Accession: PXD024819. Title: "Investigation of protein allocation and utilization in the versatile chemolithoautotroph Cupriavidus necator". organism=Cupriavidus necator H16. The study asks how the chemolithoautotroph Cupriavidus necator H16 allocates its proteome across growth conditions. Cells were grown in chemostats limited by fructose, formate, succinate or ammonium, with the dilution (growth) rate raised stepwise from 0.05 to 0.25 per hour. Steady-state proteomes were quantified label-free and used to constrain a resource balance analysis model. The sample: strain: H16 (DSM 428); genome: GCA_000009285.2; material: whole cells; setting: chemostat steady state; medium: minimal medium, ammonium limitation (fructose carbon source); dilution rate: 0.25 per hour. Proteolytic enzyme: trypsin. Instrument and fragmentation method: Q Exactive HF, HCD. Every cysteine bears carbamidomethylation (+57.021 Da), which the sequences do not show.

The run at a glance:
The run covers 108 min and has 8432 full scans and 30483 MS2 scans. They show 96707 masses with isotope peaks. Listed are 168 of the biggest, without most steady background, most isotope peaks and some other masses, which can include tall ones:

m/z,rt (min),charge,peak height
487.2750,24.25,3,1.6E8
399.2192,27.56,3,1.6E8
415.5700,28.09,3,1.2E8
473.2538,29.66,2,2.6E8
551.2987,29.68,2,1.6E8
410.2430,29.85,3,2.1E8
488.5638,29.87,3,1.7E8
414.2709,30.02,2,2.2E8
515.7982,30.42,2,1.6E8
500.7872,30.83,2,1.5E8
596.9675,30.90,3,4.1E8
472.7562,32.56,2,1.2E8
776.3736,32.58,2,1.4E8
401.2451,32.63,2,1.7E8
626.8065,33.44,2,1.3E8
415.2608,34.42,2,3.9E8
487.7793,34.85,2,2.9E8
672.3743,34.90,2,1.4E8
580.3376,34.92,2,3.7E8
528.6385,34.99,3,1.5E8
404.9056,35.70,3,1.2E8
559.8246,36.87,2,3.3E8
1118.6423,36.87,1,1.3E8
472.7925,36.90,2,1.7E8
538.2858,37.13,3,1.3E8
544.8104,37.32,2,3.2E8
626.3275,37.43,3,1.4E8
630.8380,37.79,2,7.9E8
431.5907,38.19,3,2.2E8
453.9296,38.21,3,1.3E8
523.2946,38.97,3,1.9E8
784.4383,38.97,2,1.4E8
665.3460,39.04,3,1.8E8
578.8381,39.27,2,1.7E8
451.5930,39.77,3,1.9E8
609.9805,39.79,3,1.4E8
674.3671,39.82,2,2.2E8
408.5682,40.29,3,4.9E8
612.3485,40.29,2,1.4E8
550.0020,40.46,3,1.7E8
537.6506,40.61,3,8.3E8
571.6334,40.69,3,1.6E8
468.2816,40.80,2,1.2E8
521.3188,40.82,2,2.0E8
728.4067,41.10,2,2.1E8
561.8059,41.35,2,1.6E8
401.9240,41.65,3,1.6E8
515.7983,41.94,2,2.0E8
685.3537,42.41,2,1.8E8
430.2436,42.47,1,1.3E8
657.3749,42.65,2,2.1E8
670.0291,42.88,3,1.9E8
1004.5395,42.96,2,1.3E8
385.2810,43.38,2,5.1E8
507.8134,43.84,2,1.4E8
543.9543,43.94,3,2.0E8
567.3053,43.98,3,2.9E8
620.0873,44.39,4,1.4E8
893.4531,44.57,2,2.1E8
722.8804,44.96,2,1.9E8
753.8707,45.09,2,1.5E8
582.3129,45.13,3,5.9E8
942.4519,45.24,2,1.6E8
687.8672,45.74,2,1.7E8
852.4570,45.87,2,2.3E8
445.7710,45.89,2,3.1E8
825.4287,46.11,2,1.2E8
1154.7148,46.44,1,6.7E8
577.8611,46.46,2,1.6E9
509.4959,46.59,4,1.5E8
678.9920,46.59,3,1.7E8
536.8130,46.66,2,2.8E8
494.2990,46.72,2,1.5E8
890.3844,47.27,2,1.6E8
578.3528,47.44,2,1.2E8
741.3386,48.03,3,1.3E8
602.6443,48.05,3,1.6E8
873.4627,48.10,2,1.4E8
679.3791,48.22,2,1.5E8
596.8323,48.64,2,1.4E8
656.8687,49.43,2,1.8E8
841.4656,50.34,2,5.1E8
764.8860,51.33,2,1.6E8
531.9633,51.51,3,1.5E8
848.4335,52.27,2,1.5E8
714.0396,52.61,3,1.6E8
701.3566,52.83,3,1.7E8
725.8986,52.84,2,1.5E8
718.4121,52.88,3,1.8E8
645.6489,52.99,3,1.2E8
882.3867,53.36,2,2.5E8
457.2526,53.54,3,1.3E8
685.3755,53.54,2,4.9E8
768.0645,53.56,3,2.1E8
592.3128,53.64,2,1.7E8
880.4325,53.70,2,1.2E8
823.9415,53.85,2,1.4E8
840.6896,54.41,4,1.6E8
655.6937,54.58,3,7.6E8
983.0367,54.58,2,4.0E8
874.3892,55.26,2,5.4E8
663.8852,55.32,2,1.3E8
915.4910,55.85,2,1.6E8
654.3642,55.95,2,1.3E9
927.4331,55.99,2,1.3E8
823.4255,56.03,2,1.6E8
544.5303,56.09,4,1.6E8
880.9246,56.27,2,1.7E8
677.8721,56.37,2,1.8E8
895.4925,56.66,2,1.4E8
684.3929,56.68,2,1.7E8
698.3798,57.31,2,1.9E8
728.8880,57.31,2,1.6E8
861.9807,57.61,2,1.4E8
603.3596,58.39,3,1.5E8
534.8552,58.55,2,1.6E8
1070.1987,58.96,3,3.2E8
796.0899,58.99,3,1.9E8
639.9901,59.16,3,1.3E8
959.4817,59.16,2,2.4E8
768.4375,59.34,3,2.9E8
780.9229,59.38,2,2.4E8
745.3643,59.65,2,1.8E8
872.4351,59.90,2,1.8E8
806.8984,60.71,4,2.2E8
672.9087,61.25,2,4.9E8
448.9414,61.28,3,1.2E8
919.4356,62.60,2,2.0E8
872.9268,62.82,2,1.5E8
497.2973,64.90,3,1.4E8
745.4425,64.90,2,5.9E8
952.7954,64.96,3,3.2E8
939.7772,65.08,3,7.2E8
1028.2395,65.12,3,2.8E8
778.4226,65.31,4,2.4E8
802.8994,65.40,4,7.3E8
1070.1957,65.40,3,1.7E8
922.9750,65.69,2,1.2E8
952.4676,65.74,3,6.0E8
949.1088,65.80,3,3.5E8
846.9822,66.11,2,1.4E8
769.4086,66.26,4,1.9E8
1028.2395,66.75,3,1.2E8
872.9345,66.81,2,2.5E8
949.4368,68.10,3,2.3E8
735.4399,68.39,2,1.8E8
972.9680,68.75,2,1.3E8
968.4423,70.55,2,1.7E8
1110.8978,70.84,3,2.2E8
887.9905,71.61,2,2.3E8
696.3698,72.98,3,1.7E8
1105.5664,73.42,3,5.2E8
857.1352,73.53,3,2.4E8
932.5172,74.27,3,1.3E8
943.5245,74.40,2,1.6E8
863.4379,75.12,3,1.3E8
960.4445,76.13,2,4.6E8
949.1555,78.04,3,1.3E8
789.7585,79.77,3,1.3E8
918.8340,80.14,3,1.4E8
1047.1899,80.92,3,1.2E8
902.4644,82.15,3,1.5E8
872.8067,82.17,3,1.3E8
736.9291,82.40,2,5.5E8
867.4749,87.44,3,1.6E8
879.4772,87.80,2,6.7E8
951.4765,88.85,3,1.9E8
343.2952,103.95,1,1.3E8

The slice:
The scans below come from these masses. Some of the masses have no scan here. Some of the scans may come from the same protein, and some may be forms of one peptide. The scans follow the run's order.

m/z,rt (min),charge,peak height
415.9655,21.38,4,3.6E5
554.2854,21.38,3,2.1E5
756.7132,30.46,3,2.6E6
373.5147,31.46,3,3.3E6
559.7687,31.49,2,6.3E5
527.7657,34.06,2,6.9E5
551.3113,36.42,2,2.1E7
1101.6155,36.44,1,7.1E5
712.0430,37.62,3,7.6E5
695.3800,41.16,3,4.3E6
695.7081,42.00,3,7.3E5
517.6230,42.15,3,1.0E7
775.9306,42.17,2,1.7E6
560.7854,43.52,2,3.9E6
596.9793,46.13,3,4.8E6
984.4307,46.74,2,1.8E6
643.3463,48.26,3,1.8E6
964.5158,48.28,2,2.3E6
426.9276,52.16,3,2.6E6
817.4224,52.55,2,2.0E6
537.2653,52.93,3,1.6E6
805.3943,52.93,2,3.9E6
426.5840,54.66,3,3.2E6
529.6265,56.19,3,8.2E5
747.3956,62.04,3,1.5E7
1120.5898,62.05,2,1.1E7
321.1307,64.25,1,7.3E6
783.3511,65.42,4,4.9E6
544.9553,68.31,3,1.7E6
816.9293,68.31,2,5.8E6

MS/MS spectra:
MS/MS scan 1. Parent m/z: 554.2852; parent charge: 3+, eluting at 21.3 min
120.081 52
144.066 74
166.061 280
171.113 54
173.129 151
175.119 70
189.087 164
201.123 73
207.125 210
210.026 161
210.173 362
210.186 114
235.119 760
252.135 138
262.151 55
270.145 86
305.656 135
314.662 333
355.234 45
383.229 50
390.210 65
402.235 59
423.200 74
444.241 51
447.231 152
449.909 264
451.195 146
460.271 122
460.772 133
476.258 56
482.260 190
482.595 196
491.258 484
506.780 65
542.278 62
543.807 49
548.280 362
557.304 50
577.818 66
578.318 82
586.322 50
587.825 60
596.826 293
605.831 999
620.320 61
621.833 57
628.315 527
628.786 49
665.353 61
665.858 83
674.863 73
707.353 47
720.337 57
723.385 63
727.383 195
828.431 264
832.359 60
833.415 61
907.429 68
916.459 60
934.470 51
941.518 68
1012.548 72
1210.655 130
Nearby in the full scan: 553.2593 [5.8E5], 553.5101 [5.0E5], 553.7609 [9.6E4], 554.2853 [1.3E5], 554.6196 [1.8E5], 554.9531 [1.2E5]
Fragment matches: 605.83 y11(2+), 235.12 int. PH, 628.32 y5, 491.26 y4, 548.28 parent-H2O(3+), 314.66 y5(2+), 596.83 y11-H2O(2+), 828.43 y7, 449.91 y12(3+), 207.13 int. PH-CO, 482.60 y13(3+)+i, 727.38 y6, 482.26 y13(3+), 189.09 a2, 173.13 int. TV-CO, 451.20 b4, 252.14 int. PTA-H2O, 305.66 y5-H2O(2+), 1210.66 y11, 270.15 int. PTA, 665.86 y12-H2O(2+)+i, 423.20 a4, 201.12 int. TV, 1012.55 y9, 175.12 y1, 941.52 y8, 506.78 y9(2+), 390.21 y3, 665.35 y12-H2O(2+), 833.42 b8, 916.46 b9-H2O, 720.34 b7, 262.15 y2, 934.47 b9, 557.30 y10(2+), 383.23 int. PTAL
Shortlist:
1. DTPHPTALTVHTQSR	0.99
From: DUF971 domain-containing protein (H16_A0444, Q0KEH7)

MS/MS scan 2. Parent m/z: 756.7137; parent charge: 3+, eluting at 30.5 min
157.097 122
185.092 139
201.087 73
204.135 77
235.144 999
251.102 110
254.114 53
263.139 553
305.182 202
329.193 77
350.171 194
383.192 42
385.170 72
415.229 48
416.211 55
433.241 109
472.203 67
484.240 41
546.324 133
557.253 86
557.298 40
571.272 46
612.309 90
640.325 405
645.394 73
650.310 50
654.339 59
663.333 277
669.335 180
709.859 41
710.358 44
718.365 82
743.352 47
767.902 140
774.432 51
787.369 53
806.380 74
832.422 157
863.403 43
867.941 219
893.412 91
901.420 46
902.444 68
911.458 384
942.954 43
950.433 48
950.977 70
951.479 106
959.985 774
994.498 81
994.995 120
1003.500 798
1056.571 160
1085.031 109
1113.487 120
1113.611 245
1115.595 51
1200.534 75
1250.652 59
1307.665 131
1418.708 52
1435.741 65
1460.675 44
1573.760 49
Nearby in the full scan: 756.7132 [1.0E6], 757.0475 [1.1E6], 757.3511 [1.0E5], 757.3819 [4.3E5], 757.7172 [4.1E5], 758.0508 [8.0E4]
Fragment matches: 235.14 a2, 1003.50 y20(2+), 959.99 y19(2+), 263.14 b2, 640.33 y19(3+), 911.46 y18(2+), 867.94 y17(2+), 305.18 y3, 350.17 b3, 669.34 y20(3+), 1056.57 y10, 832.42 y16(2+), 767.90 y15(2+), 185.09 int. SP, 546.32 y5, 1307.67 y13, 157.10 int. SP-CO, 995.00 y20-NH3(2+), 251.10 int. YS, 433.24 y4, 1085.03 y21(2+), 951.48 y19-NH3(2+), 718.37 y14(2+), 994.50 y20-H2O(2+), 204.14 y2, 645.39 y6, 201.09 int. AE, 385.17 int. PSAE, 950.98 y19-H2O(2+), 902.44 y18-H2O(2+), 1435.74 y14, 654.34 y13(2+), 1250.65 y12, 416.21 y4-NH3, 1418.71 y14-NH3, 774.43 y7, 415.23 y4-H2O, 710.36 y14-NH3(2+)+i, 484.24 int. PSAEV, 709.86 y14-NH3(2+), 557.30 y11(2+)
Shortlist:
1. VYSPSAEVQGHGPGQEVLQTGK	0.99
From: DUF971 domain-containing protein (H16_A0444, Q0KEH7)

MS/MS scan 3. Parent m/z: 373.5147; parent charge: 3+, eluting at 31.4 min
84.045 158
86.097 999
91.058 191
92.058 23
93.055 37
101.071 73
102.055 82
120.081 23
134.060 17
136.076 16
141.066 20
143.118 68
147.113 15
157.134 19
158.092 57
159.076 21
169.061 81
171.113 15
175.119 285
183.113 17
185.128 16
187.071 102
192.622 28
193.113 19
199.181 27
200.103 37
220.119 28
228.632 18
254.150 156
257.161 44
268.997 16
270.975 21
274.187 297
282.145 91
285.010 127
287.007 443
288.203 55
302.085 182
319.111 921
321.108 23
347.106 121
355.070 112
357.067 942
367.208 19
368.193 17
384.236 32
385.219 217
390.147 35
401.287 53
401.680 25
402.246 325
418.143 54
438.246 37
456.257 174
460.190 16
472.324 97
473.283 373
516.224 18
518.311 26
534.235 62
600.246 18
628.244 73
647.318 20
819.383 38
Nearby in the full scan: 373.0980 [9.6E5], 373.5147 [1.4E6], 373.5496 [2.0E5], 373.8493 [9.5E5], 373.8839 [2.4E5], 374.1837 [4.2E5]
Fragment matches: 86.10 Imm-L/I, 319.11 a3, 473.28 y4, 402.25 y3, 274.19 y2, 175.12 y1, 385.22 y3-NH3, 456.26 y4-NH3, 84.05 Imm-E-H2O, 347.11 b3, 187.07 int. DA, 102.06 a1, 628.24 b6-H2O, 101.07 Imm-Q, 143.12 int. GL-CO, 158.09 y1-NH3, 257.16 y2-NH3, 200.10 int. AQ, 384.24 y3-H2O, 159.08 int. DA-CO, 193.11 y3-NH3(2+), 228.63 y4-NH3(2+), 460.19 b4, 171.11 int. GL
Shortlist:
1. ECGLDAAQVR	0.85
2. something else	0.15
From: Integrase catalytic domain-containing protein (CNECB9_3760085, A0A1K0IIP1)
Probably mixed in: M[Oxidation]RETLAILR, charge 3, m/z 373.55; its peaks: 288.20 y2, 401.29 y3, 472.32 y4, 534.24 b4, 647.32 b5

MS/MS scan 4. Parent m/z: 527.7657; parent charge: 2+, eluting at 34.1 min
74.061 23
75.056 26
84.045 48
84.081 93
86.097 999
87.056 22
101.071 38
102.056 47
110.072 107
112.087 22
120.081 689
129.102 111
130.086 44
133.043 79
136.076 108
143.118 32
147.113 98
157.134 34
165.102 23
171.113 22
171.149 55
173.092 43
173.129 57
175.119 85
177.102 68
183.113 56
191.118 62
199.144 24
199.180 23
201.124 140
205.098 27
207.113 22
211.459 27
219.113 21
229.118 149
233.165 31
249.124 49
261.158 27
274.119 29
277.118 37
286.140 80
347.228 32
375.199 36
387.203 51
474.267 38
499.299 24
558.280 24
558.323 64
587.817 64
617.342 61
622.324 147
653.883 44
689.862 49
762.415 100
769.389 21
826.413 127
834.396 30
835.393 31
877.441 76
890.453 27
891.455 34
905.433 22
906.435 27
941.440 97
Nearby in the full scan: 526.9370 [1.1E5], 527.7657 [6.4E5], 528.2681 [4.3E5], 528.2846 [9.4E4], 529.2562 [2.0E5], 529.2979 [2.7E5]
Fragment matches: 86.10 Imm-L/I, 120.08 Imm-F, 229.12 b2, 622.32 y6, 201.12 a2, 826.41 y8, 129.10 y1-H2O, 762.42 y8-CH4SO, 147.11 y1, 941.44 y9, 84.08 Imm-K-NH3, 286.14 b3, 877.44 y9-CH4SO, 177.10 int. GF-CO, 558.32 y6-CH4SO, 130.09 y1-NH3, 347.23 y3, 205.10 int. GF, 769.39 y7
Shortlist:
1. IDGFGAM[Oxidation]SLK	0.99
From: Alkylphosphonate uptake (H16_B1008, Q0K2H5)

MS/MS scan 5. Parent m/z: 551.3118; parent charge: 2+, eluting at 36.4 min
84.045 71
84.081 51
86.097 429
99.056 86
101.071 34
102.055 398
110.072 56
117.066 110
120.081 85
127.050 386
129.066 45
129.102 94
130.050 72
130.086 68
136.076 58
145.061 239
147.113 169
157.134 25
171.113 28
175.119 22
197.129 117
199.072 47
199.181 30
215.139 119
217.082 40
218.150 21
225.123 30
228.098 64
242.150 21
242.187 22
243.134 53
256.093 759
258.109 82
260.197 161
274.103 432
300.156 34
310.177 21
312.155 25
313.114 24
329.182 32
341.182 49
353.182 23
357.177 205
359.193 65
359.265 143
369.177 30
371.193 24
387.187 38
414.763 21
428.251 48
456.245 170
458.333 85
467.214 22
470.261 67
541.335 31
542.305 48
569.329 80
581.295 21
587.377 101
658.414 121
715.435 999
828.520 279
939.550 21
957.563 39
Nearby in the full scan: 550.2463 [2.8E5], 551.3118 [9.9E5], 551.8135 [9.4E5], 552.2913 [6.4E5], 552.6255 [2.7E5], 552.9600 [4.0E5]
Fragment matches: 715.44 y7, 256.09 b3-H2O, 274.10 b3, 86.10 Imm-L/I, 102.06 Imm-E, 127.05 b2-H2O, 828.52 y8, 145.06 b2, 357.18 int. GAEV, 147.11 y1, 260.20 y2, 359.27 y3, 658.41 y6, 215.14 int. EI-CO, 117.07 a2, 587.38 y5, 129.10 y1-H2O, 458.33 y4, 258.11 int. GAE, 84.05 Imm-E-H2O, 130.09 y1-NH3, 359.19 a4, 243.13 int. EI, 84.08 Imm-K-NH3, 542.31 parent-H2O(2+), 199.07 int. SE-H2O, 129.07 int. GA, 217.08 int. SE, 957.56 y9, 387.19 b4, 101.07 int. GA-CO, 300.16 int. EIG, 369.18 b4-H2O, 225.12 int. EI-H2O, 171.11 int. IG, 371.19 int. EIGA, 242.19 y2-H2O, 939.55 y9-H2O, 242.15 int. IGA, 414.76 y8(2+)
Shortlist:
1. GSEIGAEVVLK	0.99
From: Uridylate kinase (pyrH, Q0KA18)

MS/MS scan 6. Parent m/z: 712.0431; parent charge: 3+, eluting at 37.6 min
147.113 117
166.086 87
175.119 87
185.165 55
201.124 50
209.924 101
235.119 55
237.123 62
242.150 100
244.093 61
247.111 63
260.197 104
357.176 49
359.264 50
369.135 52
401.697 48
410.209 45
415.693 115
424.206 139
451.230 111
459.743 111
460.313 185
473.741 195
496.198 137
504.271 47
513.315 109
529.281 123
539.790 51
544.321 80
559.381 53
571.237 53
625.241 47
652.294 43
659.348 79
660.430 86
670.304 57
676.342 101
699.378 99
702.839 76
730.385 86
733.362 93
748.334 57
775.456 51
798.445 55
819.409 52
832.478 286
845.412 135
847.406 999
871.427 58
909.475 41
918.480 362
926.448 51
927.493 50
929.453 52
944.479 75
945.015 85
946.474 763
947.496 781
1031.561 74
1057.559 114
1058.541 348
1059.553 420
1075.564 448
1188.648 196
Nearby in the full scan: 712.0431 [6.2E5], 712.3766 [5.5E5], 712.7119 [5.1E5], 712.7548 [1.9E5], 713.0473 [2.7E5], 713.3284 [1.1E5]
Fragment matches: 847.41 b8, 947.50 y9, 946.47 b9, 1075.56 y10, 1059.55 b10, 918.48 a9, 1058.54 y10-NH3, 832.48 y8, 1188.65 y11, 473.74 b9(2+), 460.31 y4, 424.21 b8(2+), 529.28 y10-H2O(2+), 147.11 y1, 415.69 b8-NH3(2+), 1057.56 y10-H2O, 260.20 y2, 676.34 b6, 242.15 int. LQ, 733.36 b7, 660.43 y6, 1031.56 a10, 244.09 int. QD, 559.38 y5, 929.45 b9-NH3, 819.41 a8, 775.46 y7, 201.12 int. TV, 359.26 y3, 927.49 y18-H2O(2+), 357.18 int. LQD
Shortlist:
1. VYRDAAGNVLQDGDTVTVIK	0.99
From: Alkylphosphonate uptake (H16_B1008, Q0K2H5)

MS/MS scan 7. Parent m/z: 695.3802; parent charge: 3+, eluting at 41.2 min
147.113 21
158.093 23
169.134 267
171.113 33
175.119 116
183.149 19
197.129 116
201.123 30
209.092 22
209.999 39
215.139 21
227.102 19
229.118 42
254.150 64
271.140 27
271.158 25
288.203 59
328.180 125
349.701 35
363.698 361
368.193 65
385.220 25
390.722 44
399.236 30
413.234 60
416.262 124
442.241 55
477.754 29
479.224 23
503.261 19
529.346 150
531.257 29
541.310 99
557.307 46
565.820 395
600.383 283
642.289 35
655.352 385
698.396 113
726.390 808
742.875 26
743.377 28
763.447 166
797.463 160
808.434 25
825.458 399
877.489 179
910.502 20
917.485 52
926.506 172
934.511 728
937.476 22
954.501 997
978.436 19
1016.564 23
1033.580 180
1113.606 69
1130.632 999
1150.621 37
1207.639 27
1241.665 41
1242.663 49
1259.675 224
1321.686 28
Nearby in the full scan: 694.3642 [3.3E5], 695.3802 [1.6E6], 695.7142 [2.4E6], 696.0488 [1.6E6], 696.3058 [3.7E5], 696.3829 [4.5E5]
Fragment matches: 1130.63 y10, 954.50 b9, 726.39 b7, 934.51 y8, 825.46 b8, 565.82 y10(2+), 655.35 b6, 363.70 b7(2+), 600.38 y5, 169.13 int. PV-CO, 1259.68 y11, 1033.58 y9, 877.49 y7, 926.51 a9, 763.45 y6, 797.46 a8, 529.35 y4, 328.18 b6(2+), 416.26 y3, 197.13 int. PV, 175.12 y1, 698.40 a7, 541.31 b5, 1113.61 y10-NH3, 368.19 b3-NH3, 254.15 int. PVG, 413.23 b8(2+), 288.20 y2, 442.24 b4, 917.49 y8-NH3, 1242.66 y11-H2O+i, 557.31 y10-NH3(2+), 229.12 int. EV, 1241.67 y11-H2O, 1150.62 b11, 171.11 int. AV, 201.12 int. EV-CO, 399.24 y3-NH3, 477.75 b9(2+), 531.26 int. PVGNY, 743.38 b14(2+)+i, 1321.69 b13, 1207.64 b12, 271.14 int. GVN, 742.88 b14(2+), 808.43 b8-NH3, 271.16 b5(2+), 385.22 b3, 158.09 y1-NH3, 937.48 b9-NH3, 209.09 int. EP-H2O, 227.10 int. EP
Shortlist:
1. REVGVNAVEPVGNYAIQIR	0.99
From: DUF971 domain-containing protein (H16_A0444, Q0KEH7)

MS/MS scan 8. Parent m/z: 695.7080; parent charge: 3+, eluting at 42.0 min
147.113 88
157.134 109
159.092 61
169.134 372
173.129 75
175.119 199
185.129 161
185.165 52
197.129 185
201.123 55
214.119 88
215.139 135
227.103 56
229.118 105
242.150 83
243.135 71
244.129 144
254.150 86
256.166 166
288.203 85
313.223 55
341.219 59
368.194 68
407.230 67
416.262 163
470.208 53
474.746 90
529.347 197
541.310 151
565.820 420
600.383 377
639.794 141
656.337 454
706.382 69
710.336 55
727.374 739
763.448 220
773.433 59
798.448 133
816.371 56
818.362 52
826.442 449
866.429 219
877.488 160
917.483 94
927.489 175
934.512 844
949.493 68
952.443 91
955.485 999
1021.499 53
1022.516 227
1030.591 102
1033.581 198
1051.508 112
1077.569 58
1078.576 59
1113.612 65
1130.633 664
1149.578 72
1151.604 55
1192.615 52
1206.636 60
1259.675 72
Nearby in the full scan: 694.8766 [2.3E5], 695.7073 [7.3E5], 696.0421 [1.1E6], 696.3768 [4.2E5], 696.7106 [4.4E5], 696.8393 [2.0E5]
Against scan 7, this peptide measures about 0.98 Da heavier. Recurring here: scan 7's y5, y6, y7, y8, y9, y10, y10(2+) and y11. Moved by the same mass: scan 7's b6 to 656.34, b7 to 727.37, b8 to 826.44, b9 to 955.49, b11 to 1151.60.
Fragment matches: 955.49 b9, 934.51 y8, 727.37 b7, 1130.63 y10, 656.34 b6, 826.44 b8, 565.82 y10(2+), 600.38 y5, 169.13 int. PV-CO, 763.45 y6, 175.12 y1, 1033.58 y9, 529.35 y4, 197.13 int. PV, 927.49 a9, 256.17 int. VGV, 416.26 y3, 185.13 int. AI, 877.49 y7, 541.31 b5, 798.45 a8, 157.13 int. AI-CO, 229.12 int. EV, 917.48 y8-NH3, 254.15 int. PVG, 288.20 y2, 242.15 int. IQ, 1259.68 y11, 706.38 y13-H2O(2+), 368.19 b3-NH3, 1113.61 y10-NH3, 227.10 int. EP, 1151.60 b11, 201.12 int. EV-CO
Shortlist:
1. REVGVN[Deamidated]AVEPVGNYAIQIR	0.99
From: DUF971 domain-containing protein (H16_A0444, Q0KEH7)

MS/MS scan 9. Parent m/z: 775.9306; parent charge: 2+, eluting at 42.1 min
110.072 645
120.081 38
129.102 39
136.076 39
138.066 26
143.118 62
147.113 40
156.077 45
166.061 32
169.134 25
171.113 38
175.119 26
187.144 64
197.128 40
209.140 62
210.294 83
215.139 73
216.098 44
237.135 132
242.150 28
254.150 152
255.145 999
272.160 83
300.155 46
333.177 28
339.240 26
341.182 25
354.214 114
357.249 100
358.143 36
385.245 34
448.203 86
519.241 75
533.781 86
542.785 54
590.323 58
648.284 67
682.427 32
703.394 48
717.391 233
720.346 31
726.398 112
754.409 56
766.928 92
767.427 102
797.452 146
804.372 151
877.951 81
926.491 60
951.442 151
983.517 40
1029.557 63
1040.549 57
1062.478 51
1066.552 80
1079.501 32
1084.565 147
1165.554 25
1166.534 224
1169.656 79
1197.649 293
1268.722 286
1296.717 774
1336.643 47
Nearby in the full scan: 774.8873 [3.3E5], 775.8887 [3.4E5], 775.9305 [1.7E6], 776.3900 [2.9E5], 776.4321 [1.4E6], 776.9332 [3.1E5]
Fragment matches: 255.15 y2, 1296.72 b12, 110.07 Imm-H, 1197.65 b11, 1268.72 a12, 717.39 b13(2+), 254.15 int. GTL-H2O, 1084.57 b10, 797.45 b7, 237.14 y2-H2O, 354.21 y3, 767.43 parent-H2O(2+)+i, 766.93 parent-H2O(2+), 533.78 b10-H2O(2+), 272.16 int. GTL, 1066.55 b10-H2O, 1169.66 a11, 215.14 int. TL, 187.14 int. TL-CO, 143.12 int. LG-CO, 926.49 b8, 590.32 b11-H2O(2+), 754.41 y7, 542.79 b10(2+), 300.16 int. LGE, 197.13 int. TL-H2O, 983.52 b9, 171.11 int. LG, 682.43 b6
Shortlist:
1. RIILGEDEGTLVHV	0.99
From: Uridylate kinase (pyrH, Q0KA18)

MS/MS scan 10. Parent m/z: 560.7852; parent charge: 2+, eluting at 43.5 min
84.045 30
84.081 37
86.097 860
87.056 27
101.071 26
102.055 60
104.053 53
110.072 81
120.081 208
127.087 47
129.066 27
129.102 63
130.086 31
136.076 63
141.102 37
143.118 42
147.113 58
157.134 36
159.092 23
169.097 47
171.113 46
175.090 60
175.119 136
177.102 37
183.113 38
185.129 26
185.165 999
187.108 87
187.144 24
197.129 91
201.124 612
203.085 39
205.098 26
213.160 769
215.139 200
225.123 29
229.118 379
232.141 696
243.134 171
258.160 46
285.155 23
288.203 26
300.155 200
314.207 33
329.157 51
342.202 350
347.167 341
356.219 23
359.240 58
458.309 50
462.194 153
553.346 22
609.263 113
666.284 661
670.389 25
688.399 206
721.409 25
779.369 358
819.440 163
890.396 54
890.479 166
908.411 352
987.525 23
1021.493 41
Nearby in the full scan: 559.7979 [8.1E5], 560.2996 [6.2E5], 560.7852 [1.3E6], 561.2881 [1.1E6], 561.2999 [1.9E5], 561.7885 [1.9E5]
Fragment matches: 185.17 a2, 86.10 Imm-L/I, 213.16 b2, 232.14 y2, 666.28 y6, 779.37 y7, 908.41 y8, 342.20 b3, 347.17 y3, 120.08 Imm-F, 215.14 int. LE-CO, 300.16 int. EIG, 243.13 int. LE, 462.19 y4, 175.12 y1, 609.26 y5, 102.06 Imm-E, 890.40 y8-H2O, 329.16 y3-H2O, 171.11 int. IG, 143.12 int. IG-CO, 1021.49 y9, 177.10 int. GF-CO, 314.21 a3, 84.05 Imm-E-H2O, 225.12 int. LE-H2O, 205.10 int. GF, 356.22 int. LEI
Shortlist:
1. VLEIGFDN[Deamidated]GR	0.99
From: DUF971 domain-containing protein (H16_A0444, Q0KEH7)

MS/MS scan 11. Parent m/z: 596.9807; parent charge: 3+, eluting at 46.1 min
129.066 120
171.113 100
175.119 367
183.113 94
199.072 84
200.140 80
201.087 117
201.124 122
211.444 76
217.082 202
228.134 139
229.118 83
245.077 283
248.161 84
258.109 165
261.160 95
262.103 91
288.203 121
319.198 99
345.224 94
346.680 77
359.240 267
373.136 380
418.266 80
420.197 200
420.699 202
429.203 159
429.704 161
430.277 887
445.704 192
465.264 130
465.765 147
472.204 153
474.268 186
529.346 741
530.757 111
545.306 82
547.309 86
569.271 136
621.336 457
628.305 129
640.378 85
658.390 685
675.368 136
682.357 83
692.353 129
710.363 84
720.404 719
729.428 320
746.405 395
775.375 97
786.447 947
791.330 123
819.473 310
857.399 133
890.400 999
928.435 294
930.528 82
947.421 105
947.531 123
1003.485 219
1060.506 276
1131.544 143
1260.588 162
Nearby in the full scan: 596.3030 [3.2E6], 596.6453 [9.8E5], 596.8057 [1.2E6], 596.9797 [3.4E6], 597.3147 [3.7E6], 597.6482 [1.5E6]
Fragment matches: 890.40 b7, 786.45 y8, 430.28 y4, 529.35 y5, 658.39 y6, 175.12 y1, 729.43 y7, 245.08 int. ED, 1060.51 b9, 359.24 y3, 1003.49 b8, 217.08 int. ED-CO, 445.70 b7(2+), 258.11 int. GAE, 1260.59 b11, 1131.54 b10, 228.13 b2, 628.31 b5, 201.12 int. DL-CO, 288.20 y2, 129.07 int. GA, 201.09 int. AE, 530.76 b9(2+), 171.11 int. LG, 775.38 b6, 640.38 y6-H2O, 229.12 int. DL, 200.14 a2
Shortlist:
1. VQREDFDLGAEVAALR	0.99
From: Molybdopterin synthase catalytic subunit (moaE, Q0K9G2)

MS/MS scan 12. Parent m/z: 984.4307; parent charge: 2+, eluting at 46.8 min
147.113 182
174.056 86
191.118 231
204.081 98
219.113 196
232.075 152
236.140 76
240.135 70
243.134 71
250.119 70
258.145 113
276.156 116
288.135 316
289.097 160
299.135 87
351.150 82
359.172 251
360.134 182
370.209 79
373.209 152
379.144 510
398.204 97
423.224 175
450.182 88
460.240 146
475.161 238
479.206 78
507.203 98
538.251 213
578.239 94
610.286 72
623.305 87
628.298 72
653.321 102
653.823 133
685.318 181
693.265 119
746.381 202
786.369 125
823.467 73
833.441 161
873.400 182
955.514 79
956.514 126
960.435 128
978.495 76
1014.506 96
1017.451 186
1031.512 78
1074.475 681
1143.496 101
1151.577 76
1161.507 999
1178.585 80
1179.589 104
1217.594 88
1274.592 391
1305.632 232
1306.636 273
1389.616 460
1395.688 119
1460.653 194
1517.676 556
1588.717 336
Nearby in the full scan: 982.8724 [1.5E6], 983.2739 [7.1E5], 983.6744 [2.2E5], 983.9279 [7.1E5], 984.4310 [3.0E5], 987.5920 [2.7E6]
Fragment matches: 1161.51 y11, 1074.48 y10, 1517.68 y15, 379.14 b3, 1389.62 y13, 1274.59 y12, 1588.72 y16, 191.12 a2, 538.25 y4, 219.11 b2, 1460.65 y14, 1017.45 y9, 147.11 y1, 873.40 y7, 360.13 int. CAGA, 685.32 y5, 423.22 y3, 289.10 int. CAG, 232.08 int. CA, 960.44 y8, 786.37 y6, 693.27 b7, 276.16 y2, 258.15 y2-H2O, 1143.50 y11-H2O, 507.20 b5, 204.08 int. CA-CO, 578.24 b6, 450.18 b4, 351.15 a3, 479.21 a5
Shortlist:
1. AFCAGADLSGGSSTFDFEK via the M+1 peak	0.99
From: Enoyl-CoA hydratase (H16_B0756, Q0K371)

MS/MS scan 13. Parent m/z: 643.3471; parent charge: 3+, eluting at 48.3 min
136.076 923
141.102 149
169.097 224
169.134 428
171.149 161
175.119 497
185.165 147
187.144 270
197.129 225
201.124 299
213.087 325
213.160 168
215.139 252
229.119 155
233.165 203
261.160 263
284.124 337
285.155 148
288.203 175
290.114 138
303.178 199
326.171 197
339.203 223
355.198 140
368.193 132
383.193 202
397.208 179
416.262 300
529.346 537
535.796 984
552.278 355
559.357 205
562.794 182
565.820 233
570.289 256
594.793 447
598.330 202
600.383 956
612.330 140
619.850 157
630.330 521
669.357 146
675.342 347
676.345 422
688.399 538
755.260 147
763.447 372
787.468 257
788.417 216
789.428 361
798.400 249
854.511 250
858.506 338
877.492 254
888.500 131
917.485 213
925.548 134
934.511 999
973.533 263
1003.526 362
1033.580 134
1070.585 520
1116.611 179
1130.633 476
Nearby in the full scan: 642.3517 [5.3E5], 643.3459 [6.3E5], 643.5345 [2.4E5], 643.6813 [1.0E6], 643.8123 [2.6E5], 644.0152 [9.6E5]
Against scan 7, this peptide measures about 156.10 Da lighter. The peaks in common include scan 7's y4, y5, y6, y7, y8, y9, y10 and y10(2+). Shifted by that mass: that scan's b3 to 229.12 (b2 here), b7 to 570.29 (b6 here), b8 to 669.36 (b7 here), b9 to 798.40 (b8 here).
Fragment matches: 934.51 y8, 600.38 y5, 136.08 Imm-Y, 529.35 y4, 175.12 y1, 1130.63 y10, 169.13 int. PV-CO, 763.45 y6, 552.28 b6-H2O, 416.26 y3, 201.12 a2, 570.29 b6, 877.49 y7, 798.40 b8, 565.82 y10(2+), 197.13 int. PV, 917.49 y8-NH3, 383.19 int. EPVG, 326.17 int. VEP, 397.21 int. AVEP, 288.20 y2, 229.12 b2, 285.16 int. VNA, 669.36 b7, 1033.58 y9, 368.19 int. PVGN
Shortlist:
1. EVGVNAVEPVGNYAIQIR	0.99
From: DUF971 domain-containing protein (H16_A0444, Q0KEH7)

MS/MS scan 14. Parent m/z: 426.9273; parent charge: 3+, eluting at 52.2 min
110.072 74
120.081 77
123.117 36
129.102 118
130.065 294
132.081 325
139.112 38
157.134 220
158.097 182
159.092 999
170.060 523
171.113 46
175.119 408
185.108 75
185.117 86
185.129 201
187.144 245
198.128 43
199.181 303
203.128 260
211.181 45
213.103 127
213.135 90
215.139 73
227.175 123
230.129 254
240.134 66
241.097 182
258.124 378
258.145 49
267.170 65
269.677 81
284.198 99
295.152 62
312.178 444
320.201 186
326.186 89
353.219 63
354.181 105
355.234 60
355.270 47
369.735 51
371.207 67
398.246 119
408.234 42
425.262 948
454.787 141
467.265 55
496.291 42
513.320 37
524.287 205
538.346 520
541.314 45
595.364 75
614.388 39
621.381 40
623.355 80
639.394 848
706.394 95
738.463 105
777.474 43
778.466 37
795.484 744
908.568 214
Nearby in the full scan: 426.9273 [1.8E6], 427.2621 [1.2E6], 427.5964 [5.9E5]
Fragment matches: 159.09 Imm-W, 425.26 y3, 639.39 y5, 795.48 y7, 538.35 y4, 312.18 y2, 175.12 y1, 258.12 b2, 199.18 int. LL-CO, 230.13 a2, 187.14 int. TI-CO, 157.13 int. AL-CO, 908.57 y8, 185.13 int. AL, 320.20 y5(2+), 454.79 y8(2+), 227.18 int. LL, 398.25 y7(2+), 738.46 y6, 284.20 int. LLG, 213.14 y3(2+), 269.68 y4(2+), 110.07 Imm-H, 215.14 int. TI, 371.21 b3, 240.13 int. GVT-H2O, 295.15 y2-NH3, 355.23 int. ALLG, 369.74 y6(2+), 258.15 int. GVT, 171.11 int. LG, 541.31 b5, 777.47 y7-H2O, 408.23 y3-NH3, 621.38 y5-H2O, 513.32 a5
Shortlist:
1. WALLGVTIIHR	0.99
From: Molybdopterin synthase catalytic subunit (moaE, Q0K9G2)

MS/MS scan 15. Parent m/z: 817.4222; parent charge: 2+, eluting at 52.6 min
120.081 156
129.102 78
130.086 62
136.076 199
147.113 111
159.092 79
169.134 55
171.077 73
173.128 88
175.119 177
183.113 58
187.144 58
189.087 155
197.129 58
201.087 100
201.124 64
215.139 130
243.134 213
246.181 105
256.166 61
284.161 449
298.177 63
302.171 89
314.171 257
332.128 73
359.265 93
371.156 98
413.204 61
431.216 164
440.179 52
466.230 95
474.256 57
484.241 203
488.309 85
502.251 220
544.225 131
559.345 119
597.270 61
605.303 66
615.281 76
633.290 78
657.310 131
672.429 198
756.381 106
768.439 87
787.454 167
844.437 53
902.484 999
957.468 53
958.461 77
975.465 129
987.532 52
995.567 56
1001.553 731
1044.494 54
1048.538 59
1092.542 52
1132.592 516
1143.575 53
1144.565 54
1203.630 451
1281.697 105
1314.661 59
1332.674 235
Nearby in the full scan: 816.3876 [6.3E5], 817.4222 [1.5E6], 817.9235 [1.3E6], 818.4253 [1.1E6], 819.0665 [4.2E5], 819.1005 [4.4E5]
Fragment matches: 902.48 y8, 1001.55 y9, 1132.59 y10, 1203.63 y11, 284.16 b3-H2O, 314.17 int. IEA, 1332.67 y12, 502.25 b5, 243.13 int. IE, 484.24 b5-H2O, 672.43 y6, 787.45 y7, 431.22 b4, 189.09 b2, 215.14 int. TI, 559.35 y5, 147.11 y1, 246.18 y2, 201.09 int. EA, 359.27 y3, 302.17 b3, 488.31 y4, 633.29 b6, 129.10 y1-H2O, 615.28 b6-H2O, 171.08 b2-H2O, 332.13 int. EAM, 130.09 y1-NH3, 413.20 b4-H2O, 1314.66 y12-H2O, 187.14 int. TI-CO, 197.13 int. TI-H2O, 474.26 a5
Shortlist:
1. STIEAMVN[Deamidated]DIAEIVK	0.99
From: Uridylate kinase (pyrH, Q0KA18)

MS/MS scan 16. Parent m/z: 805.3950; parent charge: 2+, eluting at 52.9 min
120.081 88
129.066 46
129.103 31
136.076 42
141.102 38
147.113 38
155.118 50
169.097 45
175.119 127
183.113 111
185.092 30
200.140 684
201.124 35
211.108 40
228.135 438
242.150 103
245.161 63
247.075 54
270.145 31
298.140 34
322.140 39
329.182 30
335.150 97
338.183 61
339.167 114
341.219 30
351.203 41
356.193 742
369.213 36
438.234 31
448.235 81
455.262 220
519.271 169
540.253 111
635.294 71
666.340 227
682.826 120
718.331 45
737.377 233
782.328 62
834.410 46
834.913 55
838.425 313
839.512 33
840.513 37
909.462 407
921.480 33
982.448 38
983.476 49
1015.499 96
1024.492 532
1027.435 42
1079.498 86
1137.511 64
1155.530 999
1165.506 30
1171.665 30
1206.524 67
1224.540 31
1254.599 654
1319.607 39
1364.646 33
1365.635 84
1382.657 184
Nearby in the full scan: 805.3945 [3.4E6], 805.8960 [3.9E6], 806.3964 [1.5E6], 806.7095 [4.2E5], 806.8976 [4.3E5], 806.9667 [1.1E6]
Fragment matches: 1155.53 y10, 356.19 b3, 200.14 a2, 1254.60 y11, 1024.49 y9, 228.14 b2, 909.46 y8, 838.43 y7, 737.38 y6, 666.34 y5, 455.26 b4, 1382.66 y12, 519.27 y4, 175.12 y1, 682.83 y12-H2O(2+), 339.17 b3-NH3, 242.15 int. LQ, 335.15 y2, 120.08 Imm-F, 1365.64 y12-NH3, 448.24 y3, 1137.51 y10-H2O, 338.18 b3-H2O, 211.11 b2-NH3, 1364.65 y12-H2O, 438.23 b4-NH3, 341.22 int. LQV
Shortlist:
1. NLQVMDATAFALCR	0.99
From: Uridylate kinase (pyrH, Q0KA18)
Probably mixed in: MDFSFTSHAISIPSIM[Oxidation]ATCQR, charge 3, m/z 806.04; its peaks: 247.08 b2, 635.29 y5, 782.33 y6, 982.45 y8, 1079.50 y9, 1224.54 b11

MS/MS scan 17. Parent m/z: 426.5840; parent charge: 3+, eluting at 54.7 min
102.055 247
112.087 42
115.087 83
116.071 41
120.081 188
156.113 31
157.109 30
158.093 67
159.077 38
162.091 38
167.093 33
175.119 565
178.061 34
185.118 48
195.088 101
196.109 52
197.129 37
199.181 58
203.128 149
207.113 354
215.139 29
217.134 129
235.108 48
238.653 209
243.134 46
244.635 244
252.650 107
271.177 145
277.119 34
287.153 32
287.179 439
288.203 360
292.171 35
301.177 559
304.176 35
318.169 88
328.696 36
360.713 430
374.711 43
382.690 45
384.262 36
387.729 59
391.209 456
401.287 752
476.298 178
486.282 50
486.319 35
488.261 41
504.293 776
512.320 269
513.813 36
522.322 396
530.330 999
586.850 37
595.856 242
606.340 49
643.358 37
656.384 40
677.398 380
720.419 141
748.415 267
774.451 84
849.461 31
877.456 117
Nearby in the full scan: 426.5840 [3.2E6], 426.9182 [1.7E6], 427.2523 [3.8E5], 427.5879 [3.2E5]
Fragment matches: 530.33 y4, 504.29 b4, 401.29 y3, 175.12 y1, 301.18 b5(2+), 391.21 b3, 522.32 y8(2+), 677.40 y5, 288.20 y2, 207.11 a2, 512.32 y4-H2O, 748.42 b6, 102.06 Imm-E, 595.86 y9(2+), 120.08 Imm-F, 476.30 a4, 271.18 y2-NH3, 720.42 a6, 877.46 b7, 252.65 b4(2+), 774.45 y6, 158.09 y1-NH3, 387.73 y6(2+), 196.11 b3(2+), 486.28 b4-H2O, 235.11 b2, 243.13 int. EL, 374.71 b6(2+), 112.09 Imm-R-NH3, 586.85 y9-H2O(2+), 513.81 y8-NH3(2+), 384.26 y3-NH3, 292.17 b5-H2O(2+), 304.18 int. FR, 277.12 int. FE, 849.46 a7, 157.11 y1-H2O, 215.14 int. EL-CO
Shortlist:
1. SFRLPFELLR	0.99
From: DUF971 domain-containing protein (H16_A0444, Q0KEH7)

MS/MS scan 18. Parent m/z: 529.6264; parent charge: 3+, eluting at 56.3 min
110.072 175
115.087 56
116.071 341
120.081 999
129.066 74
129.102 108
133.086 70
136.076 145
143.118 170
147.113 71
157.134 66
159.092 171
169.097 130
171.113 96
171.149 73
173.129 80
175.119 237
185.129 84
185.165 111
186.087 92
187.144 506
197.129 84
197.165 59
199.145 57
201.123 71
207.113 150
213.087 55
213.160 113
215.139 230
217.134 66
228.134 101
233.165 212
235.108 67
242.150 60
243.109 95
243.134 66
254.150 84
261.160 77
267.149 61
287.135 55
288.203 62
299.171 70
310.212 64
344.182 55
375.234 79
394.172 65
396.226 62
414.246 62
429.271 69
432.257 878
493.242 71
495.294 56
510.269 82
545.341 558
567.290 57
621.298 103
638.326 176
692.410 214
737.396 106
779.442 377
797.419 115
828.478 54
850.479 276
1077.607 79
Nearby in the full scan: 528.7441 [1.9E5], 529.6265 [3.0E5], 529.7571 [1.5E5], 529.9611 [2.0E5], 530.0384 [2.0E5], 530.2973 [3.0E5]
Fragment matches: 120.08 Imm-F, 432.26 y4, 545.34 y5, 779.44 y7, 850.48 y8, 175.12 y1, 692.41 y6, 233.17 int. FI-CO, 638.33 b8, 143.12 int. AV-CO, 207.11 int. SF-CO, 169.10 int. PA, 737.40 b9, 621.30 b8-NH3, 228.13 int. AVG, 171.11 int. AV, 243.11 b3, 510.27 b6, 173.13 int. TV-CO, 375.23 y3, 1077.61 y11, 261.16 int. FI, 129.07 b2, 201.12 int. TV, 493.24 b6-NH3, 299.17 int. AVGA, 235.11 int. SF, 394.17 b5-NH3, 396.23 int. PAVGA, 414.25 y4-H2O, 242.15 int. AVA, 567.29 b7, 495.29 int. PAVGAV
Shortlist:
1. AGNPAVGAVASFIGTVR	0.99
From: Molybdopterin synthase catalytic subunit (moaE, Q0K9G2)

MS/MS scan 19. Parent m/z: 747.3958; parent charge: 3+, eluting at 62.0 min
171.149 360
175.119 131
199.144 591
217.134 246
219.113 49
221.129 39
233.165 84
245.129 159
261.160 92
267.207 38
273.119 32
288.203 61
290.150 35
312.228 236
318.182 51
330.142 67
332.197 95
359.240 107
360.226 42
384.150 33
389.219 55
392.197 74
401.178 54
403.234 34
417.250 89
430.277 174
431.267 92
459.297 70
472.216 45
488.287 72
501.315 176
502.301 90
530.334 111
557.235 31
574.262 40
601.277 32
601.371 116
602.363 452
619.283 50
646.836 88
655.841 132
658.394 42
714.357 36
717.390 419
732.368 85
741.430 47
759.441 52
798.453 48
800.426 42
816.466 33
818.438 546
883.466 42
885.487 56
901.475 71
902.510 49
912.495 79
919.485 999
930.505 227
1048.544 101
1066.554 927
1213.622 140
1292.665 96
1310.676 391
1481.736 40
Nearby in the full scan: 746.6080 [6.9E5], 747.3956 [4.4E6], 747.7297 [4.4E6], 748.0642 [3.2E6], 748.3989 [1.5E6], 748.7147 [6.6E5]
Fragment matches: 919.49 y9, 1066.55 y10, 199.14 b2, 818.44 y8, 602.36 y6, 717.39 y7, 1310.68 y12, 171.15 a2, 217.13 int. PF-CO, 312.23 b3, 930.51 b10, 501.32 y5, 430.28 y4, 245.13 int. PF, 1213.62 y11, 655.84 y12(2+), 175.12 y1, 601.37 b6, 530.33 b5, 359.24 y3, 1048.54 y10-H2O, 1292.67 y12-H2O, 332.20 int. IFA, 261.16 int. IF, 431.27 int. VIFA, 646.84 y12-H2O(2+), 732.37 y14-H2O(2+), 233.17 int. IF-CO, 912.50 b10-H2O, 392.20 int. PFF, 901.48 y9-H2O, 459.30 b4, 330.14 int. GTGN, 288.20 y2, 759.44 b8, 902.51 a10, 219.11 int. FA, 798.45 b9-H2O, 741.43 b8-H2O, 658.39 b7, 800.43 y8-H2O, 360.23 int. VIF, 1481.74 y14, 290.15 int. FAA, 403.23 int. IFAA, 816.47 b9, 273.12 int. TGN
Shortlist:
1. VVIFAAGTGNPFFTTDTAAALR	0.99
From: Uridylate kinase (pyrH, Q0KA18)

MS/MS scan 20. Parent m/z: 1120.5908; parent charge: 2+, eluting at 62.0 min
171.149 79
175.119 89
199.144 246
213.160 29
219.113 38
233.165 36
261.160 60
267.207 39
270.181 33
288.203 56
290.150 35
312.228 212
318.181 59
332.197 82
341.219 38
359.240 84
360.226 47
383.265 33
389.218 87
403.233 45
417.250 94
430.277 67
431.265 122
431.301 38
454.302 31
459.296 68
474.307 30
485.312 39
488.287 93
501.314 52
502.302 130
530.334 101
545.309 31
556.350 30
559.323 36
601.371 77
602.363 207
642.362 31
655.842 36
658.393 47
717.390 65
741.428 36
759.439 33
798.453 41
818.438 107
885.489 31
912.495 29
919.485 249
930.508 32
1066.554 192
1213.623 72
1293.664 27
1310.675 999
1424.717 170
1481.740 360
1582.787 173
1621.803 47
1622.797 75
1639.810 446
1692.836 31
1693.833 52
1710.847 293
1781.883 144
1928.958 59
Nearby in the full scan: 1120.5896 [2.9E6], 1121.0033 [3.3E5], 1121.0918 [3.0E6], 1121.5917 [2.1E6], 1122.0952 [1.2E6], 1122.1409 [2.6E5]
Same neutral mass as scan 19, at another charge and at about the same time. Recurring here: scan 19's y7, y8, y9, y10, y11, y12, y12(2+) and y14.
Fragment matches: 1310.68 y12, 1639.81 y16, 1481.74 y14, 1710.85 y17, 919.49 y9, 199.14 b2, 312.23 b3, 602.36 y6, 1066.55 y10, 1582.79 y15, 1424.72 y13, 1781.88 y18, 431.27 int. VIFA, 818.44 y8, 530.33 b5, 175.12 y1, 359.24 y3, 332.20 int. IFA, 171.15 a2, 601.37 b6, 1622.80 y16-NH3, 1213.62 y11, 459.30 b4, 430.28 y4, 717.39 y7, 261.16 int. IF, 1928.96 y19, 288.20 y2, 1693.83 y17-NH3, 501.31 y5, 1621.80 b16-NH3, 360.23 int. VIF, 658.39 b7, 403.23 int. IFAA, 798.45 b9-H2O, 431.30 a4, 219.11 int. FA, 741.43 b8-H2O, 233.17 int. IF-CO, 655.84 y12(2+), 290.15 int. FAA, 759.44 b8, 930.51 b10, 1692.84 y17-H2O, 213.16 int. VI, 912.50 b10-H2O
Shortlist:
1. VVIFAAGTGNPFFTTDTAAALR	0.99
From: Uridylate kinase (pyrH, Q0KA18)

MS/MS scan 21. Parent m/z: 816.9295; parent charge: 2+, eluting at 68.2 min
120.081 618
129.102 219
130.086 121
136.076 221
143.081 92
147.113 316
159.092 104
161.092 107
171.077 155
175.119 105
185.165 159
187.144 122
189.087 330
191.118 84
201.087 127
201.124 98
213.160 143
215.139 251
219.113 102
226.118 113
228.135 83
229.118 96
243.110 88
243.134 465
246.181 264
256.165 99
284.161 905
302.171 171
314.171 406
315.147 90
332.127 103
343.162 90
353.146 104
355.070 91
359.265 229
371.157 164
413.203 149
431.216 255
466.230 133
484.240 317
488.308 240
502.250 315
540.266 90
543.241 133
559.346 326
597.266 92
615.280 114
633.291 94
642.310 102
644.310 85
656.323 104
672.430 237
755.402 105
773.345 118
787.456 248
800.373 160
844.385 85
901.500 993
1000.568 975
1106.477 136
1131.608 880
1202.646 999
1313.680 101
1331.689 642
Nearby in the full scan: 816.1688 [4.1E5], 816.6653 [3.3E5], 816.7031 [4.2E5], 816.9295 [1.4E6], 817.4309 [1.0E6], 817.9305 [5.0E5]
Relative to scan 15, this peptide measures about 0.99 Da lighter. Recurring here: that scan's b6, y1, y2, y3, y4, y5, y6 and y7. Moved by the same mass: scan 15's y8 to 901.50, y9 to 1000.57, y10 to 1131.61, y11 to 1202.65, y12 to 1331.69.
Fragment matches: 1202.65 y11, 901.50 y8, 1000.57 y9, 284.16 b3-H2O, 1131.61 y10, 1331.69 y12, 243.13 int. IE, 314.17 int. IEA, 189.09 b2, 559.35 y5, 484.24 b5-H2O, 147.11 y1, 502.25 b5, 246.18 y2, 431.22 b4, 215.14 int. TI, 787.46 y7, 488.31 y4, 672.43 y6, 359.27 y3, 129.10 y1-H2O, 302.17 b3, 185.17 int. IV-CO, 171.08 b2-H2O, 413.20 b4-H2O, 213.16 int. IV, 201.09 int. EA, 187.14 int. TI-CO, 130.09 y1-NH3, 615.28 b6-H2O, 161.09 a2, 332.13 int. EAM, 1313.68 y12-H2O, 201.12 int. DI-CO, 229.12 int. DI, 633.29 b6, 343.16 int. NDI
Shortlist:
1. STIEAMVNDIAEIVK	0.99
From: Uridylate kinase (pyrH, Q0KA18)

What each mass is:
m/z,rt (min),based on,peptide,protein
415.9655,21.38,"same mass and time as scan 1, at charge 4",DTPHPTALTVHTQSR,DUF971 domain-containing protein (Q0KEH7)
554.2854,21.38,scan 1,DTPHPTALTVHTQSR,DUF971 domain-containing protein (Q0KEH7)
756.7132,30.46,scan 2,VYSPSAEVQGHGPGQEVLQTGK,DUF971 domain-containing protein (Q0KEH7)
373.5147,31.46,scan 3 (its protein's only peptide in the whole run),ECGLDAAQVR,Integrase catalytic domain-containing protein (A0A1K0IIP1) (rests on one peptide)
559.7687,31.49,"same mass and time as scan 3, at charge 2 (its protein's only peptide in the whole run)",ECGLDAAQVR,Integrase catalytic domain-containing protein (A0A1K0IIP1) (rests on one peptide)
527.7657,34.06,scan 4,IDGFGAM[Oxidation]SLK,Alkylphosphonate uptake (Q0K2H5)
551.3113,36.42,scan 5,GSEIGAEVVLK,pyrH
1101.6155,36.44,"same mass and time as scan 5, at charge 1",GSEIGAEVVLK,pyrH
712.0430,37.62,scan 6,VYRDAAGNVLQDGDTVTVIK,Alkylphosphonate uptake (Q0K2H5)
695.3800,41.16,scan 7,REVGVNAVEPVGNYAIQIR,DUF971 domain-containing protein (Q0KEH7)
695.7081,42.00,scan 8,REVGVN[Deamidated]AVEPVGNYAIQIR,DUF971 domain-containing protein (Q0KEH7)
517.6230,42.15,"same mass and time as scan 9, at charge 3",RIILGEDEGTLVHV,pyrH
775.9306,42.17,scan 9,RIILGEDEGTLVHV,pyrH
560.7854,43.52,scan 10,VLEIGFDN[Deamidated]GR,DUF971 domain-containing protein (Q0KEH7)
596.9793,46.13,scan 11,VQREDFDLGAEVAALR,moaE
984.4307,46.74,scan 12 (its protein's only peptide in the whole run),AFCAGADLSGGSSTFDFEK via the M+1 peak,Enoyl-CoA hydratase (Q0K371) (rests on one peptide)
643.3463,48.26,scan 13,EVGVNAVEPVGNYAIQIR,DUF971 domain-containing protein (Q0KEH7)
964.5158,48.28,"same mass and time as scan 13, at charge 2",EVGVNAVEPVGNYAIQIR,DUF971 domain-containing protein (Q0KEH7)
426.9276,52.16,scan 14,WALLGVTIIHR,moaE
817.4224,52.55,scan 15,STIEAMVN[Deamidated]DIAEIVK,pyrH
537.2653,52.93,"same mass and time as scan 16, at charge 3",NLQVMDATAFALCR,pyrH
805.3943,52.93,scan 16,NLQVMDATAFALCR,pyrH
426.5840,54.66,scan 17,SFRLPFELLR,DUF971 domain-containing protein (Q0KEH7)
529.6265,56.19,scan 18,AGNPAVGAVASFIGTVR,moaE
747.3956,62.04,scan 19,VVIFAAGTGNPFFTTDTAAALR,pyrH
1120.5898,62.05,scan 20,VVIFAAGTGNPFFTTDTAAALR,pyrH
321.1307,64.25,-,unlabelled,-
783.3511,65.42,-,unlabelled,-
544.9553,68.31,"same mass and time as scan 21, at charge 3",STIEAMVNDIAEIVK,pyrH
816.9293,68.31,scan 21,STIEAMVNDIAEIVK,pyrH

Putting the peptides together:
- Scans 1, 2, 7, 8, 10, 13 and 17: 6 peptides of DUF971 domain-containing protein (H16_A0444, Q0KEH7). These scans cover residues 7-82 of its 140 residues.
- Scans 4 and 6: 2 peptides of Alkylphosphonate uptake (H16_B1008, Q0K2H5). These scans cover residues 45-64 and 97-106 of its 113 residues.
- Scans 5, 9, 15, 16, 19, 20 and 21: 5 peptides of Uridylate kinase (pyrH, Q0KA18). These scans cover residues 27-41, 126-158, 191-204 and 223-236 of its 236 residues.
- Scans 11, 14 and 18: 3 peptides of Molybdopterin synthase catalytic subunit (moaE, Q0K9G2). These scans cover residues 5-37 and 72-82 of its 172 residues.